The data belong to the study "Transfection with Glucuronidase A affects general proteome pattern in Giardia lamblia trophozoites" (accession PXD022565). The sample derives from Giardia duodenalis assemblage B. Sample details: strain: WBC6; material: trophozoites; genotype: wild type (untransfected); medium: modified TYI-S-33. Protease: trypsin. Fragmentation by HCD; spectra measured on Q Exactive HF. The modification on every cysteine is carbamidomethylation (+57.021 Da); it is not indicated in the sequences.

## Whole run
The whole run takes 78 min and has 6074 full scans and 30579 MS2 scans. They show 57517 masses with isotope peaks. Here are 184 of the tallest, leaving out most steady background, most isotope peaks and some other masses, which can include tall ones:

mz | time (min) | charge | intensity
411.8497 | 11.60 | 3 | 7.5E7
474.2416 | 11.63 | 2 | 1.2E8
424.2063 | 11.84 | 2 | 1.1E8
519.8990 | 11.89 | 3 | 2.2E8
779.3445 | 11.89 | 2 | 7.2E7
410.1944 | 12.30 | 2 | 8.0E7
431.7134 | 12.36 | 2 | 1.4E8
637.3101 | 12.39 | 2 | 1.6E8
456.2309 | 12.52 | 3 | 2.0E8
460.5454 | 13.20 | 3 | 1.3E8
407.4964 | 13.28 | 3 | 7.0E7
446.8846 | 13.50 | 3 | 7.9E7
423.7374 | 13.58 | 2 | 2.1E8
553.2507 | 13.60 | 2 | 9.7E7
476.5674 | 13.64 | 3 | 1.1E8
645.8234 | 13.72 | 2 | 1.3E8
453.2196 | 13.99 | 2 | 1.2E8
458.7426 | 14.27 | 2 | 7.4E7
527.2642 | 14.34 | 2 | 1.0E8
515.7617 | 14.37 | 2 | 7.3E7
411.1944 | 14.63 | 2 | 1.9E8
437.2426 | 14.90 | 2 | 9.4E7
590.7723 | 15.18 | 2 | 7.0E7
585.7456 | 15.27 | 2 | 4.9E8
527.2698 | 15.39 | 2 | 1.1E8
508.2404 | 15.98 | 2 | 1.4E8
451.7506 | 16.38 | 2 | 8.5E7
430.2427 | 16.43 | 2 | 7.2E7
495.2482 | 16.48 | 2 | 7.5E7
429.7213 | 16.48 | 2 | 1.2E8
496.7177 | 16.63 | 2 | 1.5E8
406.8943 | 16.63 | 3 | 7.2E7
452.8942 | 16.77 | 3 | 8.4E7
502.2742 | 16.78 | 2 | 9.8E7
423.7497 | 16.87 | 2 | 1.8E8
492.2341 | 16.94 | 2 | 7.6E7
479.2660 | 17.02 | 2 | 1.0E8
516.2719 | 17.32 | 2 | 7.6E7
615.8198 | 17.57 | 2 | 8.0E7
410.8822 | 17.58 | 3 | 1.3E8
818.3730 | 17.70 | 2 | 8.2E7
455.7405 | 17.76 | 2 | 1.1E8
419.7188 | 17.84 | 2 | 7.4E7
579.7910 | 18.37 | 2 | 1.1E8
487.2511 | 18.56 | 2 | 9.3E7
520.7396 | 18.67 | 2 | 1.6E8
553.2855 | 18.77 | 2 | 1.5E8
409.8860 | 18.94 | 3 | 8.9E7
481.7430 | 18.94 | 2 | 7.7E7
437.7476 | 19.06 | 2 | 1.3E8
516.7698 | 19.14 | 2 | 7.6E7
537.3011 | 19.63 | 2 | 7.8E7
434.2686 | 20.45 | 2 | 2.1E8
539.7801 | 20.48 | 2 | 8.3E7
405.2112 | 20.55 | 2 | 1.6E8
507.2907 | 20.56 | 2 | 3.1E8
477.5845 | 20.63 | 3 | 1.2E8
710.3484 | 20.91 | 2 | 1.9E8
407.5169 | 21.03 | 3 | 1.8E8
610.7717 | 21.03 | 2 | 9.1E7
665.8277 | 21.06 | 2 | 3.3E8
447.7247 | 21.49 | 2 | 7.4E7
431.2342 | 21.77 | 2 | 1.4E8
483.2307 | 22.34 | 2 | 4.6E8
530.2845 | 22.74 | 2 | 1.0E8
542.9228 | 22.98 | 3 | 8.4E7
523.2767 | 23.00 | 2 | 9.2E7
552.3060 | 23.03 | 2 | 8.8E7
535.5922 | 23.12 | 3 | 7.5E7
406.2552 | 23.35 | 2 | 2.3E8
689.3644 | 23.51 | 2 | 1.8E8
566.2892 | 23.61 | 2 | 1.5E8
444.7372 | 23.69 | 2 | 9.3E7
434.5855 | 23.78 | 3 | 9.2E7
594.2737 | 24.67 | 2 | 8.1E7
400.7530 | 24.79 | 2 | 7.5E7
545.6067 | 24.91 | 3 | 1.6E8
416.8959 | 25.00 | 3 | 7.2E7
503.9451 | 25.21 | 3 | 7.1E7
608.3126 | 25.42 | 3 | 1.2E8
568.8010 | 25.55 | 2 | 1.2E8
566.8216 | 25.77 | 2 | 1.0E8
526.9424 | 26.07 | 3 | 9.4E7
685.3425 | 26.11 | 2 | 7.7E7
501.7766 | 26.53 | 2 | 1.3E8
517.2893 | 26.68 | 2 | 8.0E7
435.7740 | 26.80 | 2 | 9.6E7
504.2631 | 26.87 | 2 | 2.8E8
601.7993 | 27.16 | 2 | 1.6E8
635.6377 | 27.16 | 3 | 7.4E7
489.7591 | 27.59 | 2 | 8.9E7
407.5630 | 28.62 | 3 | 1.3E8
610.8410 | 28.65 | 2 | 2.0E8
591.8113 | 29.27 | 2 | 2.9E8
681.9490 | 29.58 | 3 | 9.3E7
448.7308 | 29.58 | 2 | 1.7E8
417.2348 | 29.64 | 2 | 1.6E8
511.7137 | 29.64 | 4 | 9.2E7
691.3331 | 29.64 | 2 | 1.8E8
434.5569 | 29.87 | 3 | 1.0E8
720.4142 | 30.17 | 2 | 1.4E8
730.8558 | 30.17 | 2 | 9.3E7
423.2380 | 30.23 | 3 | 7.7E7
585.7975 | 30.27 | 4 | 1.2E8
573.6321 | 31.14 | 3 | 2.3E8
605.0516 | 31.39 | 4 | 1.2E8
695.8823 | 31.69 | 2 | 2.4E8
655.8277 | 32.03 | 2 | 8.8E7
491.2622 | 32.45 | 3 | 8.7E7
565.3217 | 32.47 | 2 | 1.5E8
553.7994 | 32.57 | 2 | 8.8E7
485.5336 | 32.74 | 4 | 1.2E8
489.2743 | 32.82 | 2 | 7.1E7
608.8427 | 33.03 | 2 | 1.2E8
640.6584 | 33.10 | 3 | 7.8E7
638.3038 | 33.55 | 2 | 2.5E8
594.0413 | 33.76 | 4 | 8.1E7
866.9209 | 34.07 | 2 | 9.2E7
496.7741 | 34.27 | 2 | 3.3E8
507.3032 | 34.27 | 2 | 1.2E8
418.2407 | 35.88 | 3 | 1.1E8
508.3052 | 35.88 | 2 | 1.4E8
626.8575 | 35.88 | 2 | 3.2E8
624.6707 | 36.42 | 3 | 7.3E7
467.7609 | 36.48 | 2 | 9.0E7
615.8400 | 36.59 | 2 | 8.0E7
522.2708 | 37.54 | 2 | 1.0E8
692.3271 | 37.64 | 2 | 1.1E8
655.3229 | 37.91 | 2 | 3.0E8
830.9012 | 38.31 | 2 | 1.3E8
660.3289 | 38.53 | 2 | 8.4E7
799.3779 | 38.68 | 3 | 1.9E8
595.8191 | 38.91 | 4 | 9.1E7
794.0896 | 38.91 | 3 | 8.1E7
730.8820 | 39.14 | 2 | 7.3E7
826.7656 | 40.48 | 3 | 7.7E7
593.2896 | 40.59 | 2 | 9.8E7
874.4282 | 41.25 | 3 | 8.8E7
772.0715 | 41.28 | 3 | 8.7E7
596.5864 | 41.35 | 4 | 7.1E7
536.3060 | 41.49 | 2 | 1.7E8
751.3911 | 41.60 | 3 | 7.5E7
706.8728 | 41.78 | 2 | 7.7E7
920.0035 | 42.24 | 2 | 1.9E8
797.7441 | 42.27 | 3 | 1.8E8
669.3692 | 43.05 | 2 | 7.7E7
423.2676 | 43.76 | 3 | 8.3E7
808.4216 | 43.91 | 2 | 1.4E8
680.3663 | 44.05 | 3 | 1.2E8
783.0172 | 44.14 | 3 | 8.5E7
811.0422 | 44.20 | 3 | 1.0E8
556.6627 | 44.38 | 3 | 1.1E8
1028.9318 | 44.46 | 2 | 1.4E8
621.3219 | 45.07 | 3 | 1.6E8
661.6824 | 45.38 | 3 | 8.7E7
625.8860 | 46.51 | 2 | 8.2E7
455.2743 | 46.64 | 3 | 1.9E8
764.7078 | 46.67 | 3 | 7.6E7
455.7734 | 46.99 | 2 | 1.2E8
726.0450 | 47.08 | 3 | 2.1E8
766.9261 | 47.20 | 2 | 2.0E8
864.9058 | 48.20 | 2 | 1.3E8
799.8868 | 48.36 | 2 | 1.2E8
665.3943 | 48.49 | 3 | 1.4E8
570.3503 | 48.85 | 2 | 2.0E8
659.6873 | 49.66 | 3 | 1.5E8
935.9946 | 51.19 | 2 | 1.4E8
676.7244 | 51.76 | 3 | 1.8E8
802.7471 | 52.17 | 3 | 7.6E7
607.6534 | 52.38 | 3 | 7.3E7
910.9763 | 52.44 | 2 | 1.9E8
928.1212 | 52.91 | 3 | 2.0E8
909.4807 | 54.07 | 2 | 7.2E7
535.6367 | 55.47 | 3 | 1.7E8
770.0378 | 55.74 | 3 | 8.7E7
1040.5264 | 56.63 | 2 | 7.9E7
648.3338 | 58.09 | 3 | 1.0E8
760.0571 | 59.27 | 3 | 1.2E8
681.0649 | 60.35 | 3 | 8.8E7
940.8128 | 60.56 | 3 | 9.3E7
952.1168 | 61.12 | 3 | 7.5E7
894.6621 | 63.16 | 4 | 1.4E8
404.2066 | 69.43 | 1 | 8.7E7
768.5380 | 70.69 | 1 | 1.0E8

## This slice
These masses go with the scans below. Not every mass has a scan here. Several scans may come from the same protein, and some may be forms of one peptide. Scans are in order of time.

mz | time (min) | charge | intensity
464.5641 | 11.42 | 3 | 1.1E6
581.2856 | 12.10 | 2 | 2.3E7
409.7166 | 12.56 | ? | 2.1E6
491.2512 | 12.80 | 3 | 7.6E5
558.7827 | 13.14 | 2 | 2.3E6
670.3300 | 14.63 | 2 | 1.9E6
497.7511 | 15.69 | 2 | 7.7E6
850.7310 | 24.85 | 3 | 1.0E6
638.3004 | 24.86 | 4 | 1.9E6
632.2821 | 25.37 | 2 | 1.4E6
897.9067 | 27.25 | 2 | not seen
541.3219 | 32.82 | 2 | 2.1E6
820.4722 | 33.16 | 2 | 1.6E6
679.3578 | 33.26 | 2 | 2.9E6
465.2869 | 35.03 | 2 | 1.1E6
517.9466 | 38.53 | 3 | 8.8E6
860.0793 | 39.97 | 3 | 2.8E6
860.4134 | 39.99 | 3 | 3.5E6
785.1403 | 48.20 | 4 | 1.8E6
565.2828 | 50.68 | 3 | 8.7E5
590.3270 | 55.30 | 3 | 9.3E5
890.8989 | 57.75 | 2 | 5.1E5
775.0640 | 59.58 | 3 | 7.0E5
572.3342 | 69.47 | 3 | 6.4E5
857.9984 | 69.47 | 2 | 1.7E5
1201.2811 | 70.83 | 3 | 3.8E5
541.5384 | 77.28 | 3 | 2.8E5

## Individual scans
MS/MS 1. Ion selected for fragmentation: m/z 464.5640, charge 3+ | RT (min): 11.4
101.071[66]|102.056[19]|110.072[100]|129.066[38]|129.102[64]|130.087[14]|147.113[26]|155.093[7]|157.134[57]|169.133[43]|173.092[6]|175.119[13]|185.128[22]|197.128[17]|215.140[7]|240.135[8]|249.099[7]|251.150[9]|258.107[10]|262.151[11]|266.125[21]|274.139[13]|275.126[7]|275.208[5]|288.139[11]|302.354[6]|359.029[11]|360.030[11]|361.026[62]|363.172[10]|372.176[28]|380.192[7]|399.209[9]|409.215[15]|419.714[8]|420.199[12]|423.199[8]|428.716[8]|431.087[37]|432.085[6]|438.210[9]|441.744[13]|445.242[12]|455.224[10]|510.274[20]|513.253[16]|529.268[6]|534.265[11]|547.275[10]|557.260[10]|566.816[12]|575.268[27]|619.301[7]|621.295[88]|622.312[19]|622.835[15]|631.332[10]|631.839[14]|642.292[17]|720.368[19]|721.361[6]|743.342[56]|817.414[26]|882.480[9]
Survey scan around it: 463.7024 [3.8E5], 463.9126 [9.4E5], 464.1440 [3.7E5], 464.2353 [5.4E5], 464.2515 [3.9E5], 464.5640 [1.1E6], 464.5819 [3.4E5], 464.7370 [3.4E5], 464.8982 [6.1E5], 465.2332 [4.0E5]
Annotated peaks:
imm(Q) 101.071
imm(H) 110.072
y1 175.119
b2-NH3 249.099
b2 266.125
b5^2 288.139
y9^2 409.215
b4-H2O 420.199
b4 438.210
y6 534.265
a5 547.275
b5-H2O 557.260
b5 575.268
y13-NH3^2 619.301
y7 621.295
y8 720.368
y9 817.414
Top candidate: HQATHPVSGSTGGR
Match confidence: confident
Could also be: none in contention
Apparently also in the isolation window: ALTENHSR, 2+, precursor 464.24. Ions: b2 185.128, y2 262.151, y3 399.209, y4 513.253, y5 642.292, y6 743.342

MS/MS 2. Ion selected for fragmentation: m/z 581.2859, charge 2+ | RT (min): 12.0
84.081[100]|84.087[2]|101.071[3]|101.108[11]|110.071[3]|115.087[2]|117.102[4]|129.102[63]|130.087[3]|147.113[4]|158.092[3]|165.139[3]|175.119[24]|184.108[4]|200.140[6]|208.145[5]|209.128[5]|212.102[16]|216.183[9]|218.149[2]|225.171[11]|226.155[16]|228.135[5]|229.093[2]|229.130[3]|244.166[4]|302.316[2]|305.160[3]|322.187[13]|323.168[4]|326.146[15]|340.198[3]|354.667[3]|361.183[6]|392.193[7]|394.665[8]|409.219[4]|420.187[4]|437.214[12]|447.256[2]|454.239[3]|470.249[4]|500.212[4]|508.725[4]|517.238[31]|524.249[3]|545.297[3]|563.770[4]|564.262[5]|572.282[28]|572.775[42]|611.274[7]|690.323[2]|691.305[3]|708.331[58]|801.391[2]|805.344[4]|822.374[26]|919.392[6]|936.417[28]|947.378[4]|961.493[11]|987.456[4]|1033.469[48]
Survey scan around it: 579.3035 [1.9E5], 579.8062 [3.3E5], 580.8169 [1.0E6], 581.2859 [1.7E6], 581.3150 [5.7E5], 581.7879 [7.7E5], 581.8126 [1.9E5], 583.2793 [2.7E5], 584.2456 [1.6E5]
Annotated peaks:
imm(K-NH3) 84.081
a1 101.108
y1-NH3 158.092
y1 175.119
internal PN-CO 184.108
b2-H2O 208.145
b2-NH3 209.128
internal PN 212.102
b2 226.155
internal NN 229.093
b3-H2O 322.187
b3-NH3 323.168
internal PNN 326.146
b3 340.198
y6^2 354.667
y3 361.183
b7-H2O^2 392.193
b4-NH3 437.214
b4 454.239
y9-NH3^2 508.725
y9^2 517.238
y4 524.249
parent-H2O^2 572.282
parent-NH3^2 572.775
y5 611.274
y6-H2O 690.323
y6-NH3 691.305
y6 708.331
b7 801.391
y7-NH3 805.344
y7 822.374
y8-NH3 919.392
y8 936.417
b9 987.456
y9 1033.469
Top candidate: KPNNPSYGER
Match confidence: confident
Could also be: none in contention

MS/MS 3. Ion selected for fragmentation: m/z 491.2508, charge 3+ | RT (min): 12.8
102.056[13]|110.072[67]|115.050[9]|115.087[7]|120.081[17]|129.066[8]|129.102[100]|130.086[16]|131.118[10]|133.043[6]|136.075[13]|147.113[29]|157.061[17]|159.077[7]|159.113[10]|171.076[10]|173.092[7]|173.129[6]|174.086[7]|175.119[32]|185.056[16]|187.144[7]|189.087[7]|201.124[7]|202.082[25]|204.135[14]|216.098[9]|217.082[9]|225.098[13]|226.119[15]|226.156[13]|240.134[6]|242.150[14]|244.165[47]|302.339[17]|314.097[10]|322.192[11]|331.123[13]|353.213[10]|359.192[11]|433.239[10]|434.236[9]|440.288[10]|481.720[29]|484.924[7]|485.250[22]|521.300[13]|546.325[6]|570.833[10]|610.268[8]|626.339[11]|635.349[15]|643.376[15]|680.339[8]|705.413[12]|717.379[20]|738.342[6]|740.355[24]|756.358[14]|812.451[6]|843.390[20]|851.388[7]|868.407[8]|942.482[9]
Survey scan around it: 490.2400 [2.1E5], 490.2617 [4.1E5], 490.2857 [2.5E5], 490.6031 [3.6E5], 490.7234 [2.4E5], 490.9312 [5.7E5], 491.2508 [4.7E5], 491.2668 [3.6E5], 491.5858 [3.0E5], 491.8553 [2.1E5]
Annotated peaks:
imm(E) 102.056
y1-H2O 129.102
y1-NH3 130.086
y1 147.113
b2 216.098
b3-NH3 314.097
b3 331.123
y7^2 359.192
parent-H2O^3 485.250
y7 717.379
b7-NH3 738.342
y9 942.482
Top candidate: QSDAKPQPSVEASK
Match confidence: fairly confident
Could also be: none in contention

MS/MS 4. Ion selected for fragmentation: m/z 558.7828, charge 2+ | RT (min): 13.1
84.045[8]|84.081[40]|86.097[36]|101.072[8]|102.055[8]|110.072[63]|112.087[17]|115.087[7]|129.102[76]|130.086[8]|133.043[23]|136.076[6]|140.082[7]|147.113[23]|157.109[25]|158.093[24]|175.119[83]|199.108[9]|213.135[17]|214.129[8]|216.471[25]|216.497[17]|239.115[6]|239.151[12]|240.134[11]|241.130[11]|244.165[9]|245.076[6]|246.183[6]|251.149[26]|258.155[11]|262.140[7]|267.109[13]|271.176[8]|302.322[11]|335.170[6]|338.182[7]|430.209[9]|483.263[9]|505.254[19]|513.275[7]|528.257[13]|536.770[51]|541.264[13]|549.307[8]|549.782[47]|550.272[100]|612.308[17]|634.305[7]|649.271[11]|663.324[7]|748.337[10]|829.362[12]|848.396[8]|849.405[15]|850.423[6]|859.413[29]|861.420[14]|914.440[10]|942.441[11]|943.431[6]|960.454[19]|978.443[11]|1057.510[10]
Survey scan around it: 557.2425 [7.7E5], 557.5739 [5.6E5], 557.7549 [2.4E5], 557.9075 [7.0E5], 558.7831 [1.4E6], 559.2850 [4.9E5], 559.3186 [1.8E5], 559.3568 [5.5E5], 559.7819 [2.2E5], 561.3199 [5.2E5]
Annotated peaks:
imm(E-H2O) 84.045
imm(L/I) 86.097
imm(Q) 101.072
imm(E) 102.055
imm(R-NH3) 112.087
imm(C(cam)) 133.043
y1-H2O 157.109
y1-NH3 158.093
y1 175.119
internal TP 199.108
b2-NH3 241.130
b2 258.155
y2-NH3 271.176
b6^2 335.170
b3-NH3 338.182
y7^2 430.209
b4 483.263
y4 505.254
parent-H2O^2 549.782
parent-NH3^2 550.272
b5 612.308
y5 634.305
b7 829.362
y7 859.413
b8 942.441
y8-NH3 943.431
y8 960.454
Top candidate: RTPQEGCLR
Match confidence: confident
Could also be: none in contention

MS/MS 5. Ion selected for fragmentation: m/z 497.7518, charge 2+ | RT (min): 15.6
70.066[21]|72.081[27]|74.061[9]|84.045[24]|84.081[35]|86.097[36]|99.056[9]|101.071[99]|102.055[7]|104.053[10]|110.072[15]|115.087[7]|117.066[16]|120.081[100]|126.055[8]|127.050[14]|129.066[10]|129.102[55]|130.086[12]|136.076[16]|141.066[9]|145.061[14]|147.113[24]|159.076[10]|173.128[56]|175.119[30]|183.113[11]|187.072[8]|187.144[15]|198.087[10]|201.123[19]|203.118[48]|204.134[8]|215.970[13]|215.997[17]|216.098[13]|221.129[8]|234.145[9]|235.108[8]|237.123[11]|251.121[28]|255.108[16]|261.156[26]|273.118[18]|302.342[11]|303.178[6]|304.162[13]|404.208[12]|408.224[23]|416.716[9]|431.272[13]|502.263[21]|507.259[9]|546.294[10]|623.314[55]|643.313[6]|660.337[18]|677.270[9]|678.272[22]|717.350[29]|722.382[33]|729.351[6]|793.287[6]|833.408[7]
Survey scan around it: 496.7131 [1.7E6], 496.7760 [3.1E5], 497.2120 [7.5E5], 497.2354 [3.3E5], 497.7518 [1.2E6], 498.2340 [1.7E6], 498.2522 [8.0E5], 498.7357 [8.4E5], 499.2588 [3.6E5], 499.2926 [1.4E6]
Annotated peaks:
imm(V) 72.081
imm(Q-NH3) 84.045
imm(K-NH3) 84.081
imm(Q) 101.071
a2 117.066
imm(F) 120.081
b2-H2O 127.050
y1-H2O 129.102
y1-NH3 130.086
b2 145.061
y1 147.113
y2 204.134
b3-H2O 255.108
y3 261.156
b3 273.118
y4 408.224
y8-H2O^2 416.716
y6 623.314
y7 722.382
y8-NH3 833.408
Top candidate: GSQVSQFGGK
Match confidence: confident
Could also be: none in contention

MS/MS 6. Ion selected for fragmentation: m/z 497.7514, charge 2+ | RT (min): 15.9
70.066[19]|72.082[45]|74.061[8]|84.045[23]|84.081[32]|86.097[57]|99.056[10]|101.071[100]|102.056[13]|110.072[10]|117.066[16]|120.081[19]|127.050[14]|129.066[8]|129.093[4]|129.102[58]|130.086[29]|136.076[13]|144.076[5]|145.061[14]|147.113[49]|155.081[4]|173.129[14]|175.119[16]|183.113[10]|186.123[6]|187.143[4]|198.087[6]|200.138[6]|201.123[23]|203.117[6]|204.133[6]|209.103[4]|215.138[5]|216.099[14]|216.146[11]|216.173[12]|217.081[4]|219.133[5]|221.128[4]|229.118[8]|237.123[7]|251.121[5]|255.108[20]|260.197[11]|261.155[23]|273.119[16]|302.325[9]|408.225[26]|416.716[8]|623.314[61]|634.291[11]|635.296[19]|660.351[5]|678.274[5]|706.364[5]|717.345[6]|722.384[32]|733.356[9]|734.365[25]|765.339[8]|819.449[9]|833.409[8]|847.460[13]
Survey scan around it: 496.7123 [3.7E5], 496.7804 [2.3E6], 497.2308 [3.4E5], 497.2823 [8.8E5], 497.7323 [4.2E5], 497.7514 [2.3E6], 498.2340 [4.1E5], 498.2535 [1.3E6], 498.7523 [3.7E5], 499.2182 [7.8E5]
Same precursor as scan 5 and at about the same time. Shared peaks include that scan's b2, b3, y1, y2, y3, y4, y6 and y7.
Annotated peaks:
imm(V) 72.082
imm(Q-NH3) 84.045
imm(K-NH3) 84.081
imm(Q) 101.071
a2 117.066
imm(F) 120.081
b2-H2O 127.050
y1-H2O 129.102
y1-NH3 130.086
b2 145.061
y1 147.113
y2-H2O 186.123
y2 204.133
b3-H2O 255.108
y3 261.155
b3 273.119
y4 408.225
y8-H2O^2 416.716
y6 623.314
y7 722.384
y8-NH3 833.409
Top candidate: GSQVSQFGGK
Match confidence: confident
Could also be: none in contention

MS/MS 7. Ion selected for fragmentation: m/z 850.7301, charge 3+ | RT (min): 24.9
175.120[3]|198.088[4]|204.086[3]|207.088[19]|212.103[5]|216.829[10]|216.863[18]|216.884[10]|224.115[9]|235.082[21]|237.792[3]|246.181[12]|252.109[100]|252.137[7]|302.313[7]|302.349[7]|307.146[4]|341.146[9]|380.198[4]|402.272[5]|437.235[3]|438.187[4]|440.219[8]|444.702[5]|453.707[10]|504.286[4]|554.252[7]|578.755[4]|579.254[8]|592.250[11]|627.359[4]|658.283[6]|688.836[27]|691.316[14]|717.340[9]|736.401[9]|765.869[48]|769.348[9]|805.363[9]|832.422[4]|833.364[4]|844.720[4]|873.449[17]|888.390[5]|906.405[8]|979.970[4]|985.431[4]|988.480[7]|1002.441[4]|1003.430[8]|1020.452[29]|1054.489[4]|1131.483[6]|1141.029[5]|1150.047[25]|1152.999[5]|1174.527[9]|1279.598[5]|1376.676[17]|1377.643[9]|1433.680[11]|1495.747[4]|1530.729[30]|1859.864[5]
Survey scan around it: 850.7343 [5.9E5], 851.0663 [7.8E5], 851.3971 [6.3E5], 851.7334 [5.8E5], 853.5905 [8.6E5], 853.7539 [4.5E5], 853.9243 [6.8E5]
Annotated peaks:
internal NP 212.103
a2 224.115
b2-NH3 235.082
y2 246.181
b2 252.109
internal PNE 341.146
y4 402.272
y8^2 437.235
b8-H2O^2 444.702
b8^2 453.707
b11-H2O^2 578.755
b11-NH3^2 579.254
b5 592.250
y13^2 688.836
b6 691.316
y14^2 717.340
y7 736.401
y15^2 765.869
b7 805.363
parent-H2O^3 844.720
y8 873.449
b8-H2O 888.390
b8 906.405
y19^2 979.970
y9 988.480
b9-H2O 1002.441
b9-NH3 1003.430
b9 1020.452
y22-H2O^2 1141.029
y22^2 1150.047
b22^2 1152.999
b11 1174.527
y12 1279.598
y13 1376.676
y14 1433.680
y15 1530.729
y18 1859.864
Top candidate: HNPNEVNTNPGPGAYDHGNYGVVK
Match confidence: confident
Could also be: none in contention

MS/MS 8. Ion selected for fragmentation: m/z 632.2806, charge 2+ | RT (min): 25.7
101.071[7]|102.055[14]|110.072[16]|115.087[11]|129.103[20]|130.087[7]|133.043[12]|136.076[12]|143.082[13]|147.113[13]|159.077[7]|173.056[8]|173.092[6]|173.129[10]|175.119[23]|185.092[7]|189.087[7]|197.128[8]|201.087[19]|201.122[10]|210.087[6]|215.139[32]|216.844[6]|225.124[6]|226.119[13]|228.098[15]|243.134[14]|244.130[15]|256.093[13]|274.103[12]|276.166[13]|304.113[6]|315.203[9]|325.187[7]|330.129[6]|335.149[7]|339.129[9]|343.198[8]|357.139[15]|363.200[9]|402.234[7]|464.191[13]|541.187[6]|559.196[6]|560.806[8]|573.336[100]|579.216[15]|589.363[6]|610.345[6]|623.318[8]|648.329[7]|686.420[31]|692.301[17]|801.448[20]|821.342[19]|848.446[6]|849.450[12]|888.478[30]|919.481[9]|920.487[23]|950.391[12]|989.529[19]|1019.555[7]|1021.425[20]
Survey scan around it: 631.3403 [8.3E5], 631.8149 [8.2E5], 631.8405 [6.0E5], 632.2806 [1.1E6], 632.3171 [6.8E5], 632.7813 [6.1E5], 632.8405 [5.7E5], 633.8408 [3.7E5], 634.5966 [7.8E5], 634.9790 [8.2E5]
Annotated peaks:
a1 102.055
imm(C(cam)) 133.043
y1 175.119
a2 215.139
b2-H2O 225.124
b2 243.134
internal AEE 330.129
y2 335.149
y3 464.191
y4 579.216
y5 692.301
y6 821.342
y7 950.391
y8 1021.425
Top candidate: ELAEELDECR
Match confidence: confident
Could also be: none in contention
Apparently also in the isolation window: DGTTSDIPISTR, 2+, precursor 631.81. Ions: b2 173.056, b3 274.103, y2 276.166, y3 363.200, y5 573.336, y6 686.420, y7 801.448, y8 888.478, y9 989.529

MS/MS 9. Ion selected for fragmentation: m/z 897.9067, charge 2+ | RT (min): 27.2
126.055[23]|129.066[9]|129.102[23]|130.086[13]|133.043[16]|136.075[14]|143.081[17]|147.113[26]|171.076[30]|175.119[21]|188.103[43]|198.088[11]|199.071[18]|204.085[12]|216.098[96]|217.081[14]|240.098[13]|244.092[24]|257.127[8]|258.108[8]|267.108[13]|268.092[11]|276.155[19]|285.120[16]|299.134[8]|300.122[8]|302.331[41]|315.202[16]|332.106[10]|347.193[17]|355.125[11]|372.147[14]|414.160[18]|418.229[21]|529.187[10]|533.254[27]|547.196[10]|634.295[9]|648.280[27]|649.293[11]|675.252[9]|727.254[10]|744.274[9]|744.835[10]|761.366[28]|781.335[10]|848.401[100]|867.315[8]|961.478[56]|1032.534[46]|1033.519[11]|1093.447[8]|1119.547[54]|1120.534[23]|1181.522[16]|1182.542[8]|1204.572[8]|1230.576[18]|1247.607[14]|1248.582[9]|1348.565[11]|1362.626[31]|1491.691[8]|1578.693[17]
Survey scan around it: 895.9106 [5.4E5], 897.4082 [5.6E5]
Annotated peaks:
y1-H2O 129.102
y1-NH3 130.086
internal AA 143.081
y1 147.113
a2 188.103
b2-H2O 198.088
b2-NH3 199.071
b2 216.098
internal SE 217.081
internal DQ 244.092
internal DAA 258.108
y2 276.155
b3-H2O 285.120
internal SED 332.106
y3 347.193
b4-H2O 414.160
y4 418.229
b5-H2O 529.187
y5 533.254
b5 547.196
y6 648.280
b6 675.252
b7-H2O 744.274
y7 761.366
y15-NH3^2 781.335
y8 848.401
y9 961.478
y10 1032.534
y11 1119.547
y12-NH3 1230.576
y12 1247.607
y13 1362.626
y14 1491.691
y15 1578.693
Top candidate: NTSEDQSALSLDDAAEK with an M+1 precursor
Match confidence: confident
Could also be: none in contention

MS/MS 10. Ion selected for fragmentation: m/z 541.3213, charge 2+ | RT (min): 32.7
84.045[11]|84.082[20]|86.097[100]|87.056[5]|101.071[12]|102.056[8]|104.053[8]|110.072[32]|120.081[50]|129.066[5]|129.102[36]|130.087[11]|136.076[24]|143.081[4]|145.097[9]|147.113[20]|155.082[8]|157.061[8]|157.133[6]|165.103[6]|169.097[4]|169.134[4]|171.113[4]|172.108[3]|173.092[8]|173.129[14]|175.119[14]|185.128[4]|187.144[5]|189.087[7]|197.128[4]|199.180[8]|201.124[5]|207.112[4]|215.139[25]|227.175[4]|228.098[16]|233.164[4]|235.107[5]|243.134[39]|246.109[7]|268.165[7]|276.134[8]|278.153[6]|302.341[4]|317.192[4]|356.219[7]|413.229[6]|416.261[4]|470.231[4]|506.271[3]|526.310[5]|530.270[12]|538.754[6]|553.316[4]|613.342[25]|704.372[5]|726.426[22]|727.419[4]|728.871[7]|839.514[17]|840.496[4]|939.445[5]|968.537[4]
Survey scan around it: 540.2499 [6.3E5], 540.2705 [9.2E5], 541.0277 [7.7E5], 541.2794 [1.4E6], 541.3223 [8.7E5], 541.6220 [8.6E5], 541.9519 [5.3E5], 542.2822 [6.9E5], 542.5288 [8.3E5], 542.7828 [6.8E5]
Annotated peaks:
imm(E-H2O) 84.045
imm(L/I) 86.097
imm(E) 102.056
imm(H) 110.072
y1 175.119
a2 215.139
b2 243.134
b3 356.219
y3 413.229
y4 526.310
y5 613.342
y6 726.426
y7 839.514
Top candidate: LEILSIHTR
Match confidence: confident
Could also be: none in contention

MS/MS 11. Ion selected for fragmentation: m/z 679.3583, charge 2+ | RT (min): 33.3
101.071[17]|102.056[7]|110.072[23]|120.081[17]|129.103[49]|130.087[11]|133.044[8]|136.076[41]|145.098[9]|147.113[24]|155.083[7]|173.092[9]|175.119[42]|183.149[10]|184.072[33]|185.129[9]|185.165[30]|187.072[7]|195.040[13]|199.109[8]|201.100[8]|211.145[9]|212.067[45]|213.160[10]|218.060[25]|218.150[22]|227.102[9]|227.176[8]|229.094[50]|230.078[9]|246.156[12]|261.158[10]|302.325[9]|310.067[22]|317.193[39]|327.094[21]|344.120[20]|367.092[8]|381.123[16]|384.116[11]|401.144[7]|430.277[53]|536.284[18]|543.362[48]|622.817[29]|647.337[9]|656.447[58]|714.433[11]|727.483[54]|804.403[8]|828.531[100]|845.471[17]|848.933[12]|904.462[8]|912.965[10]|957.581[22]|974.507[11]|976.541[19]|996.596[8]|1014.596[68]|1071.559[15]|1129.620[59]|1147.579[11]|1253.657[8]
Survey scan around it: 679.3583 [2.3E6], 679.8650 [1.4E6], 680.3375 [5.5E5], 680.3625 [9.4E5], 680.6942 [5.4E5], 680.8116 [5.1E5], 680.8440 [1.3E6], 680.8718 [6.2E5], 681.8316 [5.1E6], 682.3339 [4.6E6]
Annotated peaks:
imm(E) 102.056
internal TA-CO 145.098
internal TA-H2O 155.083
internal TA 173.092
y1 175.119
internal AL 185.129
internal GE 187.072
a2 201.100
b2-NH3 212.067
internal LI 227.176
b2 229.094
internal ND 230.078
y2 246.156
y3 317.193
b3-NH3 327.094
b3 344.120
b4-NH3 384.116
b4 401.144
y4 430.277
y5 543.362
y6 656.447
y7 727.483
y8 828.531
y9 957.581
y10 1014.596
y11 1129.620
Top candidate: NNDGETALIIAAR
Match confidence: confident
Could also be: none in contention

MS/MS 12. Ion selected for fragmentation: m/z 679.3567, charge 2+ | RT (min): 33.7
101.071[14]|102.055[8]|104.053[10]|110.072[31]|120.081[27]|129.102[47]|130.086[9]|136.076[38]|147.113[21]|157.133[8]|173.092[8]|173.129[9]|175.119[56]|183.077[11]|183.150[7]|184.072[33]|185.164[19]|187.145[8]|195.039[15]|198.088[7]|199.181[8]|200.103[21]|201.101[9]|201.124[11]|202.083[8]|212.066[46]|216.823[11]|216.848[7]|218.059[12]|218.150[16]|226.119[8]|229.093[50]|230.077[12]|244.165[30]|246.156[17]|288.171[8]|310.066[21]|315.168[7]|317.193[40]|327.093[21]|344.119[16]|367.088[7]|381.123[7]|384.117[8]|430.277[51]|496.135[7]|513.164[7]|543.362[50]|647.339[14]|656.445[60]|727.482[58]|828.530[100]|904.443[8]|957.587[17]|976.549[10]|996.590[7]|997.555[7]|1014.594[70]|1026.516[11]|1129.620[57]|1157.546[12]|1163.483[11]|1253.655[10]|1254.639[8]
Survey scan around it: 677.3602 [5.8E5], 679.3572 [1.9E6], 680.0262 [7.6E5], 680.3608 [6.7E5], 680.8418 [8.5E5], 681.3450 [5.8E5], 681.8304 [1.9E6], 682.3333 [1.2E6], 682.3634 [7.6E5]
The same precursor as scan 11 and at about the same time. The peaks in common include that scan's y3, y4, y5, y6, y7, y8, y10 and y11.
Annotated peaks:
imm(E) 102.055
internal TA 173.092
y1 175.119
a2 201.101
internal ND-CO 202.083
b2-NH3 212.066
b2 229.093
internal ND 230.077
y2 246.156
y3 317.193
b3-NH3 327.093
b3 344.119
b4-NH3 384.117
y4 430.277
y5 543.362
y6 656.445
y7 727.482
y8 828.530
y10-H2O 996.590
y10 1014.594
y11 1129.620
Top candidate: NNDGETALIIAAR
Match confidence: confident
Could also be: none in contention

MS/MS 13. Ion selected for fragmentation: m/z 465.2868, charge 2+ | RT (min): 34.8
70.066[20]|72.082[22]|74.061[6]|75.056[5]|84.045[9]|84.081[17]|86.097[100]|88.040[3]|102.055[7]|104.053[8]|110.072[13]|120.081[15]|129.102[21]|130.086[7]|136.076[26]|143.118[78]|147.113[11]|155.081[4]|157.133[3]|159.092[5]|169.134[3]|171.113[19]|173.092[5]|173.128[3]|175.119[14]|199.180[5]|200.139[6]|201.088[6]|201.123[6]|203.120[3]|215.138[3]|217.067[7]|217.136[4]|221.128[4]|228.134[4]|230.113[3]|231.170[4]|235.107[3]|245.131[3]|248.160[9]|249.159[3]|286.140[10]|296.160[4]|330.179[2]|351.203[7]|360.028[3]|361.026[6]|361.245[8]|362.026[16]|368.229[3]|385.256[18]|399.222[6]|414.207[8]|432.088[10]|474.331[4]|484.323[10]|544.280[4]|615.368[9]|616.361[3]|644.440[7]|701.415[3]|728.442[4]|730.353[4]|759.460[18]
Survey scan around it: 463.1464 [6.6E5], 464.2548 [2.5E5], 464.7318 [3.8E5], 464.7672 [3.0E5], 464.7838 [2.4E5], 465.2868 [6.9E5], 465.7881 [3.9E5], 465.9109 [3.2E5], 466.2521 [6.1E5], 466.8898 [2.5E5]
Annotated peaks:
imm(T) 74.061
imm(K-NH3) 84.081
imm(L/I) 86.097
imm(D) 88.040
y1-H2O 129.102
y1-NH3 130.086
a2 143.118
y1 147.113
b2 171.113
internal LT 215.138
y2 248.160
b3 286.140
y3 361.245
internal IDGI 399.222
y4 474.331
y6 644.440
y7 759.460
Top candidate: GIDGIILTK
Match confidence: confident
Could also be: none in contention
Apparently also in the isolation window: EALMVPIR, 2+, precursor 464.77. Ions: y1 175.119, b2 201.088, y3 385.256, y4 484.323, b5 544.280, y5 615.368

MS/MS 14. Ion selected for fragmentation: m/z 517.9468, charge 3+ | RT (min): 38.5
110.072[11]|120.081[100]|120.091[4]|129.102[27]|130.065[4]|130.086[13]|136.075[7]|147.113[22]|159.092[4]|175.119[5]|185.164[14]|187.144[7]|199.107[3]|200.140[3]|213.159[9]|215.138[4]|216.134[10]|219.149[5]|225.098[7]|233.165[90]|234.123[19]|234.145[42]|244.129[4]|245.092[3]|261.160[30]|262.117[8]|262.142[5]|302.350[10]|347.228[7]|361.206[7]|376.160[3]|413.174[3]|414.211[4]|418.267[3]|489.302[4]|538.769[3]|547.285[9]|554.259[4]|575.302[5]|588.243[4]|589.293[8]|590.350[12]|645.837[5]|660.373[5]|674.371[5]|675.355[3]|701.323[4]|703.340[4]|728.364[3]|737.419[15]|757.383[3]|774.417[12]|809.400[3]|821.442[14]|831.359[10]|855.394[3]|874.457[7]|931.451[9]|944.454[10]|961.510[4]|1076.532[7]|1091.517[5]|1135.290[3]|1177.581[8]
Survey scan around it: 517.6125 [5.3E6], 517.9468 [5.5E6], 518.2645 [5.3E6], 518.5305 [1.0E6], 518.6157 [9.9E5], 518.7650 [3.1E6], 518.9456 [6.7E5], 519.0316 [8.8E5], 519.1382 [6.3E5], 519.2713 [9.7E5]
Annotated peaks:
imm(H) 110.072
imm(F) 120.081
y1-H2O 129.102
y1-NH3 130.086
y1 147.113
internal IT-CO 187.144
internal IT 215.138
y2-H2O 216.134
internal SH 225.098
a2 233.165
y2 234.145
internal TAA 244.129
b2 261.160
y3 347.228
y4 418.267
y5 489.302
y10^2 538.769
y11^2 589.293
y6 590.350
y12^2 645.837
y7 737.419
y9 961.510
y10 1076.532
y11 1177.581
Top candidate: IFITDSHFTAAISK with an M+1 precursor
Match confidence: confident
Could also be: none in contention

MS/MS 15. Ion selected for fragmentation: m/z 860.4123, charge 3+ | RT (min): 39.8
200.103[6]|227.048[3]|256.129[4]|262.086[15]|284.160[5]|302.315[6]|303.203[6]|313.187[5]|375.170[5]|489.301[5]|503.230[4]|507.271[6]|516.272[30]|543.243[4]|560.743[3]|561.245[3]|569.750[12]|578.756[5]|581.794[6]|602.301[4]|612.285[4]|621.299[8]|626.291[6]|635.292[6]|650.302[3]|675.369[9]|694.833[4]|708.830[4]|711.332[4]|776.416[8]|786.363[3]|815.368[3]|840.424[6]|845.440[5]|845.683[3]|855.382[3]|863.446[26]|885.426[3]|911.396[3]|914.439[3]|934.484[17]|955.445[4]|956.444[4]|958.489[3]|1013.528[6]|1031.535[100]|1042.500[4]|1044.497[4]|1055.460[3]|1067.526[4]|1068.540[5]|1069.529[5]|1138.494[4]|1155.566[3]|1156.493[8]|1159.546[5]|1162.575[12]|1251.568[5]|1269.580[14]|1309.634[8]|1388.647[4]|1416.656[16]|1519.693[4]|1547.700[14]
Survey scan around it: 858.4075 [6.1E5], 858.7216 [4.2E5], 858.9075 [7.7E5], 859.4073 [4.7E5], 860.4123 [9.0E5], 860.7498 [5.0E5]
Annotated peaks:
internal PAS 256.129
b2 262.086
y3 303.203
b3 375.170
y5 489.301
b4 503.230
y11-H2O^2 507.271
y11^2 516.272
internal PASTGE 543.243
b11-H2O^2 569.750
b11^2 578.756
y12^2 581.794
b5 602.301
b12-H2O^2 626.291
b12^2 635.292
y7 675.369
b13^2 708.830
y8 776.416
y9-H2O 845.440
y9 863.446
b8 911.396
y10 934.484
y11-H2O 1013.528
y11 1031.535
b10 1055.460
b11-H2O 1138.494
b11 1156.493
y12 1162.575
b12-H2O 1251.568
b12 1269.580
y13 1309.634
b13 1416.656
a14 1519.693
b14 1547.700
Top candidate: TCLQVGDHGSTLFMPASTGESVGVK with an M+1 precursor
Match confidence: confident
Could also be: none in contention

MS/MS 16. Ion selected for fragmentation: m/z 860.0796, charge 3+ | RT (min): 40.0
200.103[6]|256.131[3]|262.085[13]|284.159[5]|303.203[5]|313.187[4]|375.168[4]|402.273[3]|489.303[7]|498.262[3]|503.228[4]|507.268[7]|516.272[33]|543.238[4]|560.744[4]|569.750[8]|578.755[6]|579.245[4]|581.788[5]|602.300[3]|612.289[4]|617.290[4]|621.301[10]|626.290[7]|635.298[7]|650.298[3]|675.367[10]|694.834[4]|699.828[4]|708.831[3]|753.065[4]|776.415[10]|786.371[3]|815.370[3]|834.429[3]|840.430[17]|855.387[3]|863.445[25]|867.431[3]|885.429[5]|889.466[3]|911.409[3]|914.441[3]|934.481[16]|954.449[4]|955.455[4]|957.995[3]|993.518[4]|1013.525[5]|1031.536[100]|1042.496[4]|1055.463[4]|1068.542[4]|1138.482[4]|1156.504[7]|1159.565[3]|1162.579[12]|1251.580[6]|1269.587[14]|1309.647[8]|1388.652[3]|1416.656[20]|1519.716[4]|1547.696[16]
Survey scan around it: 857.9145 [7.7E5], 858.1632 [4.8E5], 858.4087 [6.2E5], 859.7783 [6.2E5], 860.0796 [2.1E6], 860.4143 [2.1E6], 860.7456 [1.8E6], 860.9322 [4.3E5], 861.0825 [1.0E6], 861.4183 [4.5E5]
Annotated peaks:
internal PAS 256.131
b2 262.085
y3 303.203
b3 375.168
y4 402.273
y5 489.303
b4 503.228
y11-H2O^2 507.268
y11^2 516.272
internal PASTGE 543.238
b11-H2O^2 569.750
b11^2 578.755
y12^2 581.788
b5 602.300
b12-H2O^2 626.290
b12^2 635.298
y7 675.367
b13-H2O^2 699.828
b13^2 708.831
y8 776.415
y9 863.445
b8 911.409
y10 934.481
y11-H2O 1013.525
y11 1031.536
b10 1055.463
b11 1156.504
y12 1162.579
b12-H2O 1251.580
b12 1269.587
y13 1309.647
a13 1388.652
b13 1416.656
b14 1547.696
Top candidate: TCLQVGDHGSTLFMPASTGESVGVK
Match confidence: confident
Could also be: none in contention

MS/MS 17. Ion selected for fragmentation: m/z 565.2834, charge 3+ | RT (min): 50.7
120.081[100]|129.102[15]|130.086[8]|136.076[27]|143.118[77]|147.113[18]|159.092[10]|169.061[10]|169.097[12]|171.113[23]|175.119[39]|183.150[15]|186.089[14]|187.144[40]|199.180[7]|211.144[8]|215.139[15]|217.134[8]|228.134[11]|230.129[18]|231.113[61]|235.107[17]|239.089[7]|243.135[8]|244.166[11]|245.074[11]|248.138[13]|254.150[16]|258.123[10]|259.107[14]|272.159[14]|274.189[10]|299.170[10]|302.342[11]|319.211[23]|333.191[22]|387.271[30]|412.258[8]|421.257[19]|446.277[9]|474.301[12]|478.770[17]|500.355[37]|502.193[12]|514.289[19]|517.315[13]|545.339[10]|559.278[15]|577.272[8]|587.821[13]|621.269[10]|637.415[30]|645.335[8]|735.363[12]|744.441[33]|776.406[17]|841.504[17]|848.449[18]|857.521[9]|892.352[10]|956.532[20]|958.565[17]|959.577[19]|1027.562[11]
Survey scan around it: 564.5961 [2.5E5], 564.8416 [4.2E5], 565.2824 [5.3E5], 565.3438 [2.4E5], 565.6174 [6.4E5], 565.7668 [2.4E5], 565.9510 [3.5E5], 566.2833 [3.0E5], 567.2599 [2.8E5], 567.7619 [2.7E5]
Annotated peaks:
imm(F) 120.081
y1 175.119
a2 248.138
b2-H2O 258.123
b2-NH3 259.107
y2 274.189
y5^2 319.211
y3 387.271
y7^2 421.257
y8^2 478.770
y4 500.355
b4-H2O 502.193
y9^2 514.289
parent-H2O^3 559.278
y10^2 587.821
y5 637.415
y11^2 645.335
y7 841.504
b8-H2O 892.352
y8 956.532
y9 1027.562
Top candidate: QFEDFADGFHLLVR
Match confidence: confident
Could also be: none in contention
Apparently also in the isolation window: GITINIALWK, 2+, precursor 564.84. Ions: y1 147.113, b2 171.113, b3 272.159, y2 333.191, y3 446.277, y4 517.315, y6 744.441, y7 857.521

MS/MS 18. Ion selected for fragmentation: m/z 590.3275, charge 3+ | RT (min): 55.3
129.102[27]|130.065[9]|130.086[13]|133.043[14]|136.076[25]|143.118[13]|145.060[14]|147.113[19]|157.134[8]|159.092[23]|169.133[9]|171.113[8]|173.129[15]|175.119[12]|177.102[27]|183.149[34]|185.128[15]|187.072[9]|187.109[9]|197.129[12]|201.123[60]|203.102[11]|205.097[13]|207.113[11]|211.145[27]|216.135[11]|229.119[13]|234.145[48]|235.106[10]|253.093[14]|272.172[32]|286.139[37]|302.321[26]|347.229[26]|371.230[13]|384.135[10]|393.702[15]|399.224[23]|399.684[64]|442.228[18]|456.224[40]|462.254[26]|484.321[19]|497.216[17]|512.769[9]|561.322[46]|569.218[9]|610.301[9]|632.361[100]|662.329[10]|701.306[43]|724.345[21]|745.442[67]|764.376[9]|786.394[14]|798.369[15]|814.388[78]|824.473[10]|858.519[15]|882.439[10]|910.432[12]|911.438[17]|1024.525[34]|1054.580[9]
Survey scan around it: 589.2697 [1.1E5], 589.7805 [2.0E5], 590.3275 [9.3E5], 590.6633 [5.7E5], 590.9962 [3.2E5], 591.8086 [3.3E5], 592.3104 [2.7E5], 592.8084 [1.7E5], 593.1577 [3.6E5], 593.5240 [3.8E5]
Annotated peaks:
y1-H2O 129.102
y1-NH3 130.086
internal AV-CO 143.118
y1 147.113
internal LA-CO 157.134
internal AV 171.113
internal IS-CO 173.129
a2 177.102
internal IP-CO 183.149
internal LA 185.128
internal IS 201.123
b2 205.097
internal IP 211.145
y2-H2O 216.135
internal DI 229.119
y2 234.145
internal HD 253.093
internal AVD 286.139
y3 347.229
internal MHD 384.135
internal LAVD 399.224
b8^2 456.224
y4 462.254
internal LMHD 497.216
b9^2 512.769
y5 561.322
y6 632.361
b6 701.306
y7 745.442
a7 786.394
b7 814.388
y8 858.519
b8 911.438
b9 1024.525
Top candidate: GFLMHDIPLLAVDISK
Match confidence: confident
Could also be: none in contention

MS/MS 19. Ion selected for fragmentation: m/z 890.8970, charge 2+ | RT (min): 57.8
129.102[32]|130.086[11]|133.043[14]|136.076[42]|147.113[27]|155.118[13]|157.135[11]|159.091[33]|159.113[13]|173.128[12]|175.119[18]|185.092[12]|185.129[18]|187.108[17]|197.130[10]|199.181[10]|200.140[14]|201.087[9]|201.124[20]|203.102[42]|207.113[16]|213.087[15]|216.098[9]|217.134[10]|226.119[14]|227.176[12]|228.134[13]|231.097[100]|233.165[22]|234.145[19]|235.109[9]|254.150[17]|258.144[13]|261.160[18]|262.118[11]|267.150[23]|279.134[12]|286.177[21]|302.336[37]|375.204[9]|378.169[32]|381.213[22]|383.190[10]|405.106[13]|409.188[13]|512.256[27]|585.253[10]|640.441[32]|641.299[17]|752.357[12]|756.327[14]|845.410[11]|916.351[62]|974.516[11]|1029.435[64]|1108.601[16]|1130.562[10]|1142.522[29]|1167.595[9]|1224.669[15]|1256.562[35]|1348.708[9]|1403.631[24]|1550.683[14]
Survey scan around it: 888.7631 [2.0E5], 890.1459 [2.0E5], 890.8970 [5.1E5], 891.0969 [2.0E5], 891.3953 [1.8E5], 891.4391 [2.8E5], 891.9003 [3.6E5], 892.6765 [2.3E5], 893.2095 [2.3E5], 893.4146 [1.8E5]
Annotated peaks:
y1-H2O 129.102
y1-NH3 130.086
imm(C(cam)) 133.043
y1 147.113
internal LI-CO 199.181
internal NL-CO 200.140
a2 203.102
internal FS-CO 207.113
b2-H2O 213.087
internal LI 227.176
internal NL 228.134
b2 231.097
y2 234.145
internal FS 235.109
internal FN 262.118
internal FNL 375.204
b3 378.169
y3 381.213
internal CDE 405.106
internal FFN 409.188
y4 512.256
y5 641.299
b6 752.357
y6 756.327
y7 916.351
y8 1029.435
y9 1142.522
y10 1256.562
y11 1403.631
y12 1550.683
Top candidate: TEFFNLICDEMFSK
Match confidence: confident
Could also be: none in contention

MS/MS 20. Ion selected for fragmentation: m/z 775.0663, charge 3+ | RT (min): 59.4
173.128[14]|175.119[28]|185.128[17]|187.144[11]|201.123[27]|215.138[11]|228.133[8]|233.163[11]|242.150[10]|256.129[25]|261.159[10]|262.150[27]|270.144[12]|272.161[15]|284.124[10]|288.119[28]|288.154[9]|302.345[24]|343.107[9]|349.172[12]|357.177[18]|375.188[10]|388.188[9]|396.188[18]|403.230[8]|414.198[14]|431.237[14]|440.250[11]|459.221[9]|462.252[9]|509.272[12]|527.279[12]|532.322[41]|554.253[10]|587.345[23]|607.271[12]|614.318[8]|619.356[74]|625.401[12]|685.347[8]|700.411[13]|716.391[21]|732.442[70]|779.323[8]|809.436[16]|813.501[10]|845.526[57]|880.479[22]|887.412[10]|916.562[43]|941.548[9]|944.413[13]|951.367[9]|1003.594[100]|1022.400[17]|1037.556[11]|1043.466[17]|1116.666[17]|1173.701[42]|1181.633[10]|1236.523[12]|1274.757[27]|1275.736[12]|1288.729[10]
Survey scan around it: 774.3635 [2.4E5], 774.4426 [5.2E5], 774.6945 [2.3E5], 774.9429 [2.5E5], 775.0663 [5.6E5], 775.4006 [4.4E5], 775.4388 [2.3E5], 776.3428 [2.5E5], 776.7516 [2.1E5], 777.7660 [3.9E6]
Annotated peaks:
y3 349.172
y4 462.252
y7 809.436
y8 880.479
b8 944.413
b9 1043.466
y11 1181.633
Top candidate: DNQQTNKDVVSTLASLFISDK
Match confidence: fairly confident
Could also be: none in contention

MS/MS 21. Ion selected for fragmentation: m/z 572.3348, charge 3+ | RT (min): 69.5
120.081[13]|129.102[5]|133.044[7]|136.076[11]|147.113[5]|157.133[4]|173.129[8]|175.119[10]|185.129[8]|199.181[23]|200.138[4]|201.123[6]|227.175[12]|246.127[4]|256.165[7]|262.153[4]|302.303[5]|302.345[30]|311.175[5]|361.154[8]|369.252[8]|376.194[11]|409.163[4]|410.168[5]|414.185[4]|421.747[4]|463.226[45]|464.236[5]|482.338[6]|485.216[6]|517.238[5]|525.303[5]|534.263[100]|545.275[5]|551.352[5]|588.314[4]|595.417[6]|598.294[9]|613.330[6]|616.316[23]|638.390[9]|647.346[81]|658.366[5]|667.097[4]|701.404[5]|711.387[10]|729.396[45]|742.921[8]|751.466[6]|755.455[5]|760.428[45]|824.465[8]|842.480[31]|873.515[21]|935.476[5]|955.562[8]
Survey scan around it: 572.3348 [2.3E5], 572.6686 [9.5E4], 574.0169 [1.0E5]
Annotated peaks:
imm(C(cam)) 133.044
internal IA-CO 157.133
a2 173.129
y1 175.119
internal IA 185.129
internal LI-CO 199.181
b2 201.123
internal LI 227.175
internal IAA 256.165
y2 262.153
b3 361.154
internal IAAL 369.252
y3 376.194
y4 463.226
y5-NH3 517.238
y5 534.263
b5 545.275
a6 588.314
b6 616.316
y6 647.346
a7 701.404
b7-H2O 711.387
b7 729.396
y7 760.428
b8-H2O 824.465
b8 842.480
y8 873.515
b9 955.562
Top candidate: LSCIAALILLLASNSR
Match confidence: confident
Could also be: none in contention

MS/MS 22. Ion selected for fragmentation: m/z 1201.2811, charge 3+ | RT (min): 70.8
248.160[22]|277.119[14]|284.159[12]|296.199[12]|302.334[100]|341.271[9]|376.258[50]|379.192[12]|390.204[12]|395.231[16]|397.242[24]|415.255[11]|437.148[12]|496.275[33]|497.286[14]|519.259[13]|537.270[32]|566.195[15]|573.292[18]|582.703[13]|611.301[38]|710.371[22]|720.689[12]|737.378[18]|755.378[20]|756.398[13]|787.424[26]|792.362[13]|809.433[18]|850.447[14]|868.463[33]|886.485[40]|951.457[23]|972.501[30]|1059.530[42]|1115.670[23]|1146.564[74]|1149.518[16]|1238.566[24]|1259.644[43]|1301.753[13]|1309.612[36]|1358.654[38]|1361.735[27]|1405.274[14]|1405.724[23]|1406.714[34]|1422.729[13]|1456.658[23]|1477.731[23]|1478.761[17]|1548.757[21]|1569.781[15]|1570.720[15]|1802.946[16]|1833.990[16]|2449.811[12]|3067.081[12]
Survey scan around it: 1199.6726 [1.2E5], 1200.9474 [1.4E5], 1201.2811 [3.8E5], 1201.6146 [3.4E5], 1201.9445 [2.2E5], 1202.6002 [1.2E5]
Annotated peaks: nothing assigned
Top candidate: unidentified

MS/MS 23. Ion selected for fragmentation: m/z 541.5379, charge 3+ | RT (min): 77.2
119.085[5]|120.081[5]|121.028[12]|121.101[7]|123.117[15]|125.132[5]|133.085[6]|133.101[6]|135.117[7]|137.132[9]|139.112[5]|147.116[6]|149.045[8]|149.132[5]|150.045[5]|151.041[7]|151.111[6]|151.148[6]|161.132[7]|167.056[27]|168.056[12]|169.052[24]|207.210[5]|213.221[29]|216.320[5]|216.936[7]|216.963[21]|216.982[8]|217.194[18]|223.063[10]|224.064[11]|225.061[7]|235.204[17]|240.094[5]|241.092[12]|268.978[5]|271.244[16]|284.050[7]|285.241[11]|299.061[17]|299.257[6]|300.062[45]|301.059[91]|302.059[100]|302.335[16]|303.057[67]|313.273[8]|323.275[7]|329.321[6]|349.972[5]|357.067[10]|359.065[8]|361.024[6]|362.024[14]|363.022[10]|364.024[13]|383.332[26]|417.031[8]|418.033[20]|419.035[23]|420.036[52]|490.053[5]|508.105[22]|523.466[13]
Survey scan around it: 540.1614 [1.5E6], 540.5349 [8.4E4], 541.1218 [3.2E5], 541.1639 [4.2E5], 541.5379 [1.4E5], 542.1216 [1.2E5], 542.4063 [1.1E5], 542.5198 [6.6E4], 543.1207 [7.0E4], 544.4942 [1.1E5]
Annotated peaks: nothing assigned
Top candidate: unknown

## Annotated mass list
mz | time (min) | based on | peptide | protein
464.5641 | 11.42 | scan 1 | HQATHPVSGSTGGR | -
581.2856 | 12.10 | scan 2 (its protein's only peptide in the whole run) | KPNNPSYGER | Uncharacterized protein (A0A132NT78) (rests on one peptide)
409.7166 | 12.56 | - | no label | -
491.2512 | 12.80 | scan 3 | QSDAKPQPSVEASK | -
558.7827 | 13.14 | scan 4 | RTPQEGCLR | -
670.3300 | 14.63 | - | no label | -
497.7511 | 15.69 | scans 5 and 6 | GSQVSQFGGK | -
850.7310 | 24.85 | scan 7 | HNPNEVNTNPGPGAYDHGNYGVVK | -
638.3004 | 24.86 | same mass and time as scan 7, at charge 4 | HNPNEVNTNPGPGAYDHGNYGVVK | -
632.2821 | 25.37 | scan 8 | ELAEELDECR | -
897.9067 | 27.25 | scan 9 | NTSEDQSALSLDDAAEK with an M+1 precursor | -
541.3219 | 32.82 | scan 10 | LEILSIHTR | -
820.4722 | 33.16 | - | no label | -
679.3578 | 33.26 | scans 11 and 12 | NNDGETALIIAAR | -
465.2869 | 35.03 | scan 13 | GIDGIILTK | -
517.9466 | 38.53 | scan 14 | IFITDSHFTAAISK with an M+1 precursor | -
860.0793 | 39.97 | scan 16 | TCLQVGDHGSTLFMPASTGESVGVK | -
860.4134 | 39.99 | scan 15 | TCLQVGDHGSTLFMPASTGESVGVK with an M+1 precursor | -
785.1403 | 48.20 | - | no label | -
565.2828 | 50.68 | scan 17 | QFEDFADGFHLLVR | HECT-type E3 ubiquitin transferase (A0A132NPV2)
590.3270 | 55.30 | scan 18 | GFLMHDIPLLAVDISK | -
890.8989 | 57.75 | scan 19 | TEFFNLICDEMFSK | HECT-type E3 ubiquitin transferase (A0A132NPV2)
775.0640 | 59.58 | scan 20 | DNQQTNKDVVSTLASLFISDK | -
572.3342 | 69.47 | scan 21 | LSCIAALILLLASNSR | -
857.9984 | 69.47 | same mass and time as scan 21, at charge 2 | LSCIAALILLLASNSR | -
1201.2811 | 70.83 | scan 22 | no label | -
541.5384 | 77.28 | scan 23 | no label | -

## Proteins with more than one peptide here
- Scans 17 and 19: 2 peptides of HECT-type E3 ubiquitin transferase (QR46_3893, A0A132NPV2). These scans cover residues 629-642 and 801-814 of its 947 residues.